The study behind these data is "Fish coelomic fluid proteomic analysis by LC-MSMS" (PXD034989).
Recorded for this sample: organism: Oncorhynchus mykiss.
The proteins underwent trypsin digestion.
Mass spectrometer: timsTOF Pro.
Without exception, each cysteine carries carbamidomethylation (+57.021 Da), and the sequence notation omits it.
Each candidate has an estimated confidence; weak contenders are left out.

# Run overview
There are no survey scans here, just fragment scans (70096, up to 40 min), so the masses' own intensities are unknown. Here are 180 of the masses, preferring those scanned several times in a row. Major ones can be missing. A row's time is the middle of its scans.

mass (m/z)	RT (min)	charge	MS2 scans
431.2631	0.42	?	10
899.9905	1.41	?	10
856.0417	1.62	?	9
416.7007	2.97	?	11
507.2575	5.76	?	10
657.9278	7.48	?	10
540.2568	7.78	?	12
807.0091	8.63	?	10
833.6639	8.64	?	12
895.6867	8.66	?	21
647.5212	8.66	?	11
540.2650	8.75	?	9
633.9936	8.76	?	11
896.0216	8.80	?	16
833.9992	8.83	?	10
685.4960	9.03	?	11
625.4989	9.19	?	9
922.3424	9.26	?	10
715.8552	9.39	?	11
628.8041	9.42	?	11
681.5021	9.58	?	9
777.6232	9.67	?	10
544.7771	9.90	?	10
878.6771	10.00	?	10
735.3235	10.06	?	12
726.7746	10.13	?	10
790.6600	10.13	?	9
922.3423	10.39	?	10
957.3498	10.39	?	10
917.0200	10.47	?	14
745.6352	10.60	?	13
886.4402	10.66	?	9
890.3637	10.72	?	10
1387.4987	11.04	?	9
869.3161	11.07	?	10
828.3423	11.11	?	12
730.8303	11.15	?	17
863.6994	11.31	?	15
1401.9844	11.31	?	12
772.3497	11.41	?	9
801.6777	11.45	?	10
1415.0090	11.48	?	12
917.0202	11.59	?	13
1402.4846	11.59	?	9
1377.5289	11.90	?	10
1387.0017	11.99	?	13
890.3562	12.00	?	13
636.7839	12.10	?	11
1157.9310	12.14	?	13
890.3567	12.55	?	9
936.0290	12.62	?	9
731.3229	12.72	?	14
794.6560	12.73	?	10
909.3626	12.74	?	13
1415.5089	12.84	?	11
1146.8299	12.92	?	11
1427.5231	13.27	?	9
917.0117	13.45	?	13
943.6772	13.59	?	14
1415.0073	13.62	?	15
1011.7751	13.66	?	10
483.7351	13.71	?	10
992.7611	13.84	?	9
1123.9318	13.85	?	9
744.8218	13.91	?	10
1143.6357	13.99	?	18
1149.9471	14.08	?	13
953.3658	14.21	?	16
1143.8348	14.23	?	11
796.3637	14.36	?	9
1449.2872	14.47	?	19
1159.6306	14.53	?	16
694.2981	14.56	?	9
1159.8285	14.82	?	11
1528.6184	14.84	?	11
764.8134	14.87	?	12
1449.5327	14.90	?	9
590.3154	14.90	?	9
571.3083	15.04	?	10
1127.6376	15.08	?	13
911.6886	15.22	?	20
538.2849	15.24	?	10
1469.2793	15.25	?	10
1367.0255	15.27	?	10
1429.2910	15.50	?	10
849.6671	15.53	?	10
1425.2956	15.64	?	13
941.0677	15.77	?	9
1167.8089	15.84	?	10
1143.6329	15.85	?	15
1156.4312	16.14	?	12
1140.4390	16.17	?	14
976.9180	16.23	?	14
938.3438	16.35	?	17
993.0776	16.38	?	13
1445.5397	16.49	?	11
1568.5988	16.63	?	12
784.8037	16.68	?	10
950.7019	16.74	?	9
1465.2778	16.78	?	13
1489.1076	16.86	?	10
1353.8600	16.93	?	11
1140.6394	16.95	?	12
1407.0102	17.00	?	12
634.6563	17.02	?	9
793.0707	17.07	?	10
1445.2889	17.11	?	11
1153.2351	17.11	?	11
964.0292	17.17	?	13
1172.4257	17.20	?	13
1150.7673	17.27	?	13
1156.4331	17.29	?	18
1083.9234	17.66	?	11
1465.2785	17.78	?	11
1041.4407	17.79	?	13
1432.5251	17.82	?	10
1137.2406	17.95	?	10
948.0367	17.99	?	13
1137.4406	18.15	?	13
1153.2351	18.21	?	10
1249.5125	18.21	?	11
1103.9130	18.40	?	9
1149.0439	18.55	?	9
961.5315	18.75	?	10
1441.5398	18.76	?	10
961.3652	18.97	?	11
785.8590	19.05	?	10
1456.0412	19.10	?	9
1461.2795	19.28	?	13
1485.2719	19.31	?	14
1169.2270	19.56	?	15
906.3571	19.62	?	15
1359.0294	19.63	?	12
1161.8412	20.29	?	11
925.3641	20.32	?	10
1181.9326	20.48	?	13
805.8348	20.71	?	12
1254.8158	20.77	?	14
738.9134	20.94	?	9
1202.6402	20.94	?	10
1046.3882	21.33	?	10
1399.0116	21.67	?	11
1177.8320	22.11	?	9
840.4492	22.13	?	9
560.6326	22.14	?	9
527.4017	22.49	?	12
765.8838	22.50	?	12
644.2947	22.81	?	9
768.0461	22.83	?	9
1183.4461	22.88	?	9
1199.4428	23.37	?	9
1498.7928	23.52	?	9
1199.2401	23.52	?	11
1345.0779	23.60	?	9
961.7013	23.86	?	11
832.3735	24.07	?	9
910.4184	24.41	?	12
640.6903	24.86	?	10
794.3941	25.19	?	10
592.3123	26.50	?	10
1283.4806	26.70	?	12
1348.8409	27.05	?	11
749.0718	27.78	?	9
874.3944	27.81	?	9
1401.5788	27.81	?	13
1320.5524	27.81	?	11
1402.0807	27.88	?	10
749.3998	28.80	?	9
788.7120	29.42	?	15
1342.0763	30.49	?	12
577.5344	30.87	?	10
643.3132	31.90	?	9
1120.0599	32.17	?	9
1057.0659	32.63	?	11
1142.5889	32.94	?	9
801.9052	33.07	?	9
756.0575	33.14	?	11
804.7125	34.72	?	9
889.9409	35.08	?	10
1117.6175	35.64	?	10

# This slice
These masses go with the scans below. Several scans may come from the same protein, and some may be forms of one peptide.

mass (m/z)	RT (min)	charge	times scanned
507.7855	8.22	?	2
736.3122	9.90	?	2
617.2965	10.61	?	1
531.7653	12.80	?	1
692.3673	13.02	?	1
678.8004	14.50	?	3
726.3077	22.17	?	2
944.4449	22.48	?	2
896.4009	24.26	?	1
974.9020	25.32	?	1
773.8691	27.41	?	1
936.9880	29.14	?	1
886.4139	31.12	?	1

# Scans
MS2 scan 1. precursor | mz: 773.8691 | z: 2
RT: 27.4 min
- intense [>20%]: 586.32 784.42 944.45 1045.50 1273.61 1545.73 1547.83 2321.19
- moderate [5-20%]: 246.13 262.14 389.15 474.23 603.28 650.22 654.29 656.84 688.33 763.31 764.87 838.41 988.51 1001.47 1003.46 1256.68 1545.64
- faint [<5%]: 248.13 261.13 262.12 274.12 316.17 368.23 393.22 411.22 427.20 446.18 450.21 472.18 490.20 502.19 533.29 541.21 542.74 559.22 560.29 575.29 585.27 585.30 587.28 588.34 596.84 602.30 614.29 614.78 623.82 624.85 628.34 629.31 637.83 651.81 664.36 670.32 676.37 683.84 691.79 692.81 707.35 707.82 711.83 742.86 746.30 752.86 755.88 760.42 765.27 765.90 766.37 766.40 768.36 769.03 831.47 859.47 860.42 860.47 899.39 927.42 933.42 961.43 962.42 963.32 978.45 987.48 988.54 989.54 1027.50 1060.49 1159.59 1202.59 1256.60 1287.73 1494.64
Top hit: CIDITCPTPNIDK, 99%
Protein: Sushi domain-containing protein (A0A8K9V2N7, Oncorhynchus mykiss)
Peaks accounted for: 246.13 [a2], 262.14 [y2], 274.12 [b2], 389.15 [b3], 490.20 [internal-DITC], 585.27 [b5-H2O], 586.32 [y5], 603.28 [b5], 763.31 [b6], 764.87 [prec-H2O++], 766.40 [y7-H2O], 784.42 [y7], 927.42 [y8-NH3], 933.42 [a8], 944.45 [y8], 961.43 [b8], 1027.50 [y9-H2O], 1045.50 [y9], 1256.60 [y11-NH3], 1273.61 [y11]

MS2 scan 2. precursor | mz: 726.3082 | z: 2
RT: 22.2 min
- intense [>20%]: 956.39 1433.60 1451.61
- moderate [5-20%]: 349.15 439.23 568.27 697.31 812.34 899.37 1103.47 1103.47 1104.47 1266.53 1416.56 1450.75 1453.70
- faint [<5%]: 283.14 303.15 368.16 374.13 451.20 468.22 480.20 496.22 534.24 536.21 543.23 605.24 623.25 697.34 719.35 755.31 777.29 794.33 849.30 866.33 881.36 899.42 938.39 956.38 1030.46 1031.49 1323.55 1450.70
Top hit: QGYFGSDEETYR, 99%
Protein: Sushi domain-containing protein (LOC110509015, A0A8C7RRS6, Oncorhynchus mykiss)
Peaks accounted for: 349.15 [b3], 368.16 [internal-GYF], 439.23 [y3], 468.22 [a4], 496.22 [b4], 536.21 [b5-NH3], 543.23 [y9-H2O++], 568.27 [y4], 623.25 [b6-NH3], 697.31 [y5], 755.31 [b7], 794.33 [y6-H2O], 812.34 [y6], 866.33 [b8-H2O], 881.36 [y7-H2O], 899.37 [y7], 938.39 [y8-H2O], 956.39 [y8], 1103.47 [y9], 1266.53 [y10], 1323.55 [y11], 1451.61 [prec]

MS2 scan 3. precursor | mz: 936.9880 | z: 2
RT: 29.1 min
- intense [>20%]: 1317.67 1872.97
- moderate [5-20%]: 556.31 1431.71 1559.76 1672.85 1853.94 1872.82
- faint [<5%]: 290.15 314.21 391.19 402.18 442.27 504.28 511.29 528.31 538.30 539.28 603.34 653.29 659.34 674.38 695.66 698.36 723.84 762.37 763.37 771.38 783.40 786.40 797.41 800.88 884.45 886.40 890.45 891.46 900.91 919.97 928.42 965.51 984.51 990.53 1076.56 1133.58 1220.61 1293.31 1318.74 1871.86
Top hit: TVIQNPSGSVTDAVITDR, 99%
Protein: Filamin A (flna, A0A8C7P4Z3, Oncorhynchus mykiss)
Peaks accounted for: 290.15 [y2], 314.21 [b3], 391.19 [y3], 442.27 [b4], 504.28 [y4], 528.31 [a5], 538.30 [b5-H2O], 539.28 [b5-NH3], 556.31 [b5], 603.34 [y5], 659.34 [y13++], 674.38 [y6], 771.38 [y15-H2O++], 797.41 [b8], 884.45 [b9], 890.45 [y8], 891.46 [y8 M+1], 965.51 [b10-H2O], 1076.56 [y10], 1133.58 [y11], 1220.61 [y12], 1317.67 [y13], 1431.71 [y14], 1559.76 [y15], 1672.85 [y16], 1872.97 [prec]

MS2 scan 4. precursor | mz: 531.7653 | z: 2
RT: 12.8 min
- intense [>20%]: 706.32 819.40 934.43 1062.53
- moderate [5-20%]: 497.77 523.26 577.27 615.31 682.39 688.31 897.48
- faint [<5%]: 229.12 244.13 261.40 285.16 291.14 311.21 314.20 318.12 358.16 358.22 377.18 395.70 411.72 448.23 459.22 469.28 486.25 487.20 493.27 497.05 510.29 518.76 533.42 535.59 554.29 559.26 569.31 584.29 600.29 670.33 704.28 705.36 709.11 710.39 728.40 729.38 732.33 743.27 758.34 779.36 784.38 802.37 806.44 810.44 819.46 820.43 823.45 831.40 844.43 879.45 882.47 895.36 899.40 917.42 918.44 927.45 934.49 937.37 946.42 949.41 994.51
Top hit: KDLEELCR, 95%
Protein: Podocalyxin (LOC110490372, A0A8C7RXQ2, Oncorhynchus mykiss)
Peaks accounted for: 229.12 [internal-DL], 244.13 [b2], 318.12 [y2-NH3], 358.16 [internal-DLE], 448.23 [y3], 486.25 [b4], 487.20 [internal-DLEE], 523.26 [prec-NH3++], 559.26 [y4-H2O], 577.27 [y4], 615.31 [b5], 688.31 [y5-H2O], 706.32 [y5], 728.40 [b6], 802.37 [y6-NH3], 819.40 [y6], 917.42 [y7-NH3], 934.43 [y7], 1062.53 [prec]

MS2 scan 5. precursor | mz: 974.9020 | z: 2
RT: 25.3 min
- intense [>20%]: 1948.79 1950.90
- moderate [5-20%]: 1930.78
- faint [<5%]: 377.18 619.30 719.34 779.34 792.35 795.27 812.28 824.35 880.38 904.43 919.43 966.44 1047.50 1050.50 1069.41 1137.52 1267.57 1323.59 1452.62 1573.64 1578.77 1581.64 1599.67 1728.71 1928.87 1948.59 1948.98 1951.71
Top hit: GYEM[Oxidation]EGESGLTCEIDSR, 90%
Protein: Sushi domain-containing protein (A0A8K9V2N7, Oncorhynchus mykiss)
Peaks accounted for: 377.18 [y3], 619.30 [y5], 779.34 [y6], 812.28 [b7], 880.38 [y7], 1050.50 [y9], 1069.41 [b10], 1137.52 [y10], 1323.59 [y12], 1452.62 [y13], 1581.64 [y14-H2O], 1599.67 [y14], 1728.71 [y15], 1948.79 [prec]

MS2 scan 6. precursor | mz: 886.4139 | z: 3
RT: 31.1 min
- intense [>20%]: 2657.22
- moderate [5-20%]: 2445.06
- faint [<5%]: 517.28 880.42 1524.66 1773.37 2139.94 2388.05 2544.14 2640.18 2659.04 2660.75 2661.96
Top hit: LVGPEQVM[Oxidation]CHNDQTWSELPICK, 60%
Protein: Sushi domain-containing protein (LOC110509015, A0A8C7RRS6, Oncorhynchus mykiss), if the peptide is right
Peaks accounted for: 517.28 [y4], 880.42 [prec-H2O+++], 1524.66 [b13], 2388.05 [y19], 2445.06 [y20], 2544.14 [y21], 2657.22 [prec]

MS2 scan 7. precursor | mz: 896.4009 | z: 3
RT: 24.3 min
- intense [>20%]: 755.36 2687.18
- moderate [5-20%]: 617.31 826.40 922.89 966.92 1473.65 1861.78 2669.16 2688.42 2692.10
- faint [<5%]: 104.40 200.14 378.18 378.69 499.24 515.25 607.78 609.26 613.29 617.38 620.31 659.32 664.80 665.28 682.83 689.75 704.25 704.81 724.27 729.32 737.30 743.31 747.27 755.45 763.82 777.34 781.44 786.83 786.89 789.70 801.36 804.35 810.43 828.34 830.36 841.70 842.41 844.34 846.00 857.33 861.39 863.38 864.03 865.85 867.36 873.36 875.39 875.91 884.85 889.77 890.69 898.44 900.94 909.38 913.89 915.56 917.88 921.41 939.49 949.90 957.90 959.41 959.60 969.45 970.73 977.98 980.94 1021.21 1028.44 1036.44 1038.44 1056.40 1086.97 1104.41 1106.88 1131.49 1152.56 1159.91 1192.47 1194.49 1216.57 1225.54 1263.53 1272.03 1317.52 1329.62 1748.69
Top hit: KWSNTPQCIDENDCIAPDNPNAK, 90%
Protein: Sushi domain-containing protein (LOC110509015, A0A8C7RRS6, Oncorhynchus mykiss)
Peaks accounted for: 200.14 [y2-H2O], 378.18 [y7++], 499.24 [b4-NH3], 607.78 [y11++], 609.26 [internal-PDNPNA], 617.31 [b5], 664.80 [y12++], 729.32 [y13++], 743.31 [internal-PQCIDE], 755.36 [y7], 786.83 [y14++], 826.40 [y8], 842.41 [b7], 865.85 [b14-H2O++], 922.89 [b15-NH3++], 939.49 [y9], 957.90 [b16-H2O++], 966.92 [b16++], 1473.65 [b12], 1748.69 [b14], 1861.78 [b15], 2687.18 [prec]

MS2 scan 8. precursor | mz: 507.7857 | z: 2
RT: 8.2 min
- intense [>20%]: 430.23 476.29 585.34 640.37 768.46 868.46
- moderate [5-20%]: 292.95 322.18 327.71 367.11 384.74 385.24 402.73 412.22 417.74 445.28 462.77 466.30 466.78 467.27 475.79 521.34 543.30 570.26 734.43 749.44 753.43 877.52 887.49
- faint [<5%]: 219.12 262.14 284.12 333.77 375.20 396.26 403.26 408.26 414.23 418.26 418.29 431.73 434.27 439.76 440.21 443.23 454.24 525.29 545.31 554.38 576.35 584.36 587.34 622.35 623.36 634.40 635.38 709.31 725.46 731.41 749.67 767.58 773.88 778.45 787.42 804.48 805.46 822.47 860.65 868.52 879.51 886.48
Top hit: M[Oxidation]VKPLPADK, 95%
Protein: Apolipoprotein M (GSONMT00009383001, A0A060XPI6, Oncorhynchus mykiss)
Peaks accounted for: 219.12 [a2], 262.14 [y2], 284.12 [internal-PAD], 375.20 [b3], 384.74 [y7++], 408.26 [b4-CH4SO], 412.22 [y4-H2O], 430.23 [y4], 434.27 [y8++], 454.24 [b4-H2O], 475.79 [prec-CH4SO++], 521.34 [b5-CH4SO], 525.29 [y5-H2O], 585.34 [b5], 622.35 [y6-H2O], 640.37 [y6], 753.43 [b7], 768.46 [y7], 868.46 [b8]

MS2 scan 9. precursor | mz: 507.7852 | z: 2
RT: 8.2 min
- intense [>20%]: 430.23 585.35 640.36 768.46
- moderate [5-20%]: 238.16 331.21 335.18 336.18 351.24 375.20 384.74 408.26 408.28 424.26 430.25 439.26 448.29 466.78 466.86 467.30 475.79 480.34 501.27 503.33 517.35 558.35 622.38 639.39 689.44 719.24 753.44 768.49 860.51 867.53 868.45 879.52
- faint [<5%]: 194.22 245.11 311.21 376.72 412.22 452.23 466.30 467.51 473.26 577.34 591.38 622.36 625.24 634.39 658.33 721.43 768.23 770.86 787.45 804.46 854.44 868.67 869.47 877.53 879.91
The same precursor as scan 8 and at about the same time. Shared peaks include that scan's b3, b5, b7, b8, y4, y6, y7 and y7++.
Top hit: M[Oxidation]VKPLPADK, 98%
Protein: Apolipoprotein M (GSONMT00009383001, A0A060XPI6, Oncorhynchus mykiss)
Peaks accounted for: 245.11 [y2-NH3], 311.21 [b3-CH4SO], 375.20 [b3], 384.74 [y7++], 408.26 [b4-CH4SO], 412.22 [y4-H2O], 430.23 [y4], 475.79 [prec-CH4SO++], 585.35 [b5], 622.36 [y6-H2O], 640.36 [y6], 689.44 [b7-CH4SO], 753.44 [b7], 768.46 [y7], 804.46 [b8-CH4SO], 867.53 [y8], 868.45 [b8]

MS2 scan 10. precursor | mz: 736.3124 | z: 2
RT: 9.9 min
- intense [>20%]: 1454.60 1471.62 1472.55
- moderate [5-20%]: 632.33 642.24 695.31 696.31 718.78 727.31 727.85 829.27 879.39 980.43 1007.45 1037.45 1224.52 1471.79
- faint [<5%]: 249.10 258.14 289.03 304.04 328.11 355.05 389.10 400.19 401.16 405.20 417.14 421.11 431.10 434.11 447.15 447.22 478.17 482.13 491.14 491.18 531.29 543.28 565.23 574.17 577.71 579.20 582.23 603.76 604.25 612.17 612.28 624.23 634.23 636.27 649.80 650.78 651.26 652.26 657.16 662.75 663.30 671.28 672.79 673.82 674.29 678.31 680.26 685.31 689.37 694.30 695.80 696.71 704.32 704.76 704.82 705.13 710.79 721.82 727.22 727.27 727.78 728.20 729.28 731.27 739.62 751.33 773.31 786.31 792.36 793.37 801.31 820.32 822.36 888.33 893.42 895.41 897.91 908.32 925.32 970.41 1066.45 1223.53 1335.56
Top hit: M[Oxidation]TSENTCTINER, 90%
Protein: Non-muscle caldesmon isoform X1 (LOC106593528, A0ABM3E0Q2, Salmo salar)
Peaks accounted for: 400.19 [y3-H2O], 447.15 [b4-H2O], 531.29 [y4], 579.20 [b5], 603.76 [y10-NH3++], 612.28 [y10++], 632.33 [y5], 652.26 [a6], 680.26 [b6], 727.31 [prec-H2O++], 792.36 [y6], 893.42 [y7], 1007.45 [y8], 1223.53 [y10], 1471.62 [prec]

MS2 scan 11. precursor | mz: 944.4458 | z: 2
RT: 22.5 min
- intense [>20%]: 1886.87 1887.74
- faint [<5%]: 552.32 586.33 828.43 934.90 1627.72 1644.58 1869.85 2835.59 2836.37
Top hit: FLHCSETGQFEPNPPK, 60%
Protein: Sushi domain-containing protein (A0A8K9V2N7, Oncorhynchus mykiss), if the peptide is right
Peaks accounted for: 552.32 [y5], 828.43 [y7], 1627.72 [y14]

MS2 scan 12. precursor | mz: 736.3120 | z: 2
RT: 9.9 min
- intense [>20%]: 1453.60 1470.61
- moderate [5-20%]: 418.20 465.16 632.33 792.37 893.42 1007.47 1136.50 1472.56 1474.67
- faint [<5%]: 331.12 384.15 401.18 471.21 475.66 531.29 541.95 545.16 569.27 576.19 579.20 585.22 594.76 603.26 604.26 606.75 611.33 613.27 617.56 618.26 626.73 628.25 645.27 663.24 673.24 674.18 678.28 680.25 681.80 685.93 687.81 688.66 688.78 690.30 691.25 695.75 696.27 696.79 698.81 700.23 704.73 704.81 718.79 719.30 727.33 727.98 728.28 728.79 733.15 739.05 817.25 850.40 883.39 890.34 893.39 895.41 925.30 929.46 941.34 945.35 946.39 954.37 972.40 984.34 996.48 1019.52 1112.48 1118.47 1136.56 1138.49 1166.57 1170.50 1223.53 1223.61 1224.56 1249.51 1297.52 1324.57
Same precursor as scan 10 and at about the same time. Shared peaks include that scan's b5, b6, y4, y5, y6, y7, y8 and y10.
Top hit: M[Oxidation]TSENTCTINER, 99%
Protein: Non-muscle caldesmon isoform X1 (LOC106593528, A0ABM3E0Q2, Salmo salar)
Peaks accounted for: 331.12 [internal-SEN], 401.18 [y3-NH3], 418.20 [y3], 465.16 [b4], 531.29 [y4], 579.20 [b5], 603.26 [y10-H2O++], 632.33 [y5], 680.25 [b6], 792.37 [y6], 893.42 [y7], 941.34 [b8], 1007.47 [y8], 1118.47 [y9-H2O], 1136.50 [y9], 1223.53 [y10], 1297.52 [b11], 1324.57 [y11]

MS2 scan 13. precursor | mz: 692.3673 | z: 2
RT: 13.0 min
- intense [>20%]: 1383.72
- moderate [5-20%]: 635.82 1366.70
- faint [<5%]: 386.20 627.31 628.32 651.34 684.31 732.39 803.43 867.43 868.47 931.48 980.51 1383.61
Top hit: IPNQQASQIEQK, 99%
Protein: Sperm autoantigenic protein 17 (GSONMT00079462001, A0A060W203, Oncorhynchus mykiss)
Peaks accounted for: 386.20 [y3-H2O], 627.31 [y11-NH3++], 635.82 [y11++], 732.39 [y6], 803.43 [y7], 867.43 [b8], 931.48 [y8], 980.51 [b9], 1383.72 [prec]

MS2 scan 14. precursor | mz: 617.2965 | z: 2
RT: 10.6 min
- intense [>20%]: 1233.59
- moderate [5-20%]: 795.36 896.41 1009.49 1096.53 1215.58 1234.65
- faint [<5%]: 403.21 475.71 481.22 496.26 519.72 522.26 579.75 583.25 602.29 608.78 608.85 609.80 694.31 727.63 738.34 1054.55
Top hit: HSLTGSEYPSR, 99%
Protein: Galactokinase (galk1, A0A8C7RC53, Oncorhynchus mykiss)
Peaks accounted for: 496.26 [b5], 522.26 [y4], 608.78 [prec-NH3++], 694.31 [b7-H2O], 738.34 [y6], 795.36 [y7], 896.41 [y8], 1009.49 [y9], 1096.53 [y10], 1233.59 [prec]

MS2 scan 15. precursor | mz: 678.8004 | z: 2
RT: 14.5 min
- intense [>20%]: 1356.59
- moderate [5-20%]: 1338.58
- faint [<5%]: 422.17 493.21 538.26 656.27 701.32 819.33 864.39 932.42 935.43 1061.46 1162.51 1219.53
Top hit: HGTELYYACDK, 99%
Protein: Sushi domain-containing protein (LOC110509015, A0A8C7RRS6, Oncorhynchus mykiss)
Peaks accounted for: 422.17 [y3], 493.21 [y4], 538.26 [b5], 656.27 [y5], 701.32 [b6], 819.33 [y6], 864.39 [b7], 932.42 [y7], 935.43 [b8], 1061.46 [y8], 1162.51 [y9], 1219.53 [y10], 1356.59 [prec]

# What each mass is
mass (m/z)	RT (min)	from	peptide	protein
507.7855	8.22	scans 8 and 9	M[Oxidation]VKPLPADK	Apolipoprotein M (A0A060XPI6)
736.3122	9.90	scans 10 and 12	M[Oxidation]TSENTCTINER	Non-muscle caldesmon isoform X1 (A0ABM3E0Q2)
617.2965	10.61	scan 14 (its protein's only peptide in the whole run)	HSLTGSEYPSR	galk1 (rests on one peptide)
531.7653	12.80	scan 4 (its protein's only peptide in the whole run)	KDLEELCR	Podocalyxin (A0A8C7RXQ2) (rests on one peptide)
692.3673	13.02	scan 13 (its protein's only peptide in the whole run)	IPNQQASQIEQK	Sperm autoantigenic protein 17 (A0A060W203) (rests on one peptide)
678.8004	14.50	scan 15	HGTELYYACDK	Sushi domain-containing protein (A0A8C7RRS6)
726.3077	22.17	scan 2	QGYFGSDEETYR	Sushi domain-containing protein (A0A8C7RRS6)
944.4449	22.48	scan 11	FLHCSETGQFEPNPPK (uncertain)	Sushi domain-containing protein (A0A8K9V2N7), if the peptide is right
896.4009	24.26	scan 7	KWSNTPQCIDENDCIAPDNPNAK	Sushi domain-containing protein (A0A8C7RRS6)
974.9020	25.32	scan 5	GYEM[Oxidation]EGESGLTCEIDSR	Sushi domain-containing protein (A0A8K9V2N7)
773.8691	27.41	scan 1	CIDITCPTPNIDK	Sushi domain-containing protein (A0A8K9V2N7)
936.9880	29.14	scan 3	TVIQNPSGSVTDAVITDR	flna
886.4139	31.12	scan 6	LVGPEQVM[Oxidation]CHNDQTWSELPICK (uncertain)	Sushi domain-containing protein (A0A8C7RRS6), if the peptide is right

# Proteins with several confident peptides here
- Scans 1 and 5: 2 peptides of Sushi domain-containing protein (A0A8K9V2N7, Oncorhynchus mykiss). These scans cover residues 145-157 and 181-197 of its 254 residues. Scan 11 may belong here too.
- Scans 2, 7 and 15: 3 peptides of Sushi domain-containing protein (LOC110509015, A0A8C7RRS6, Oncorhynchus mykiss). These scans cover residues 35-57 and 76-98 of its 466 residues. Scan 6 may belong here too.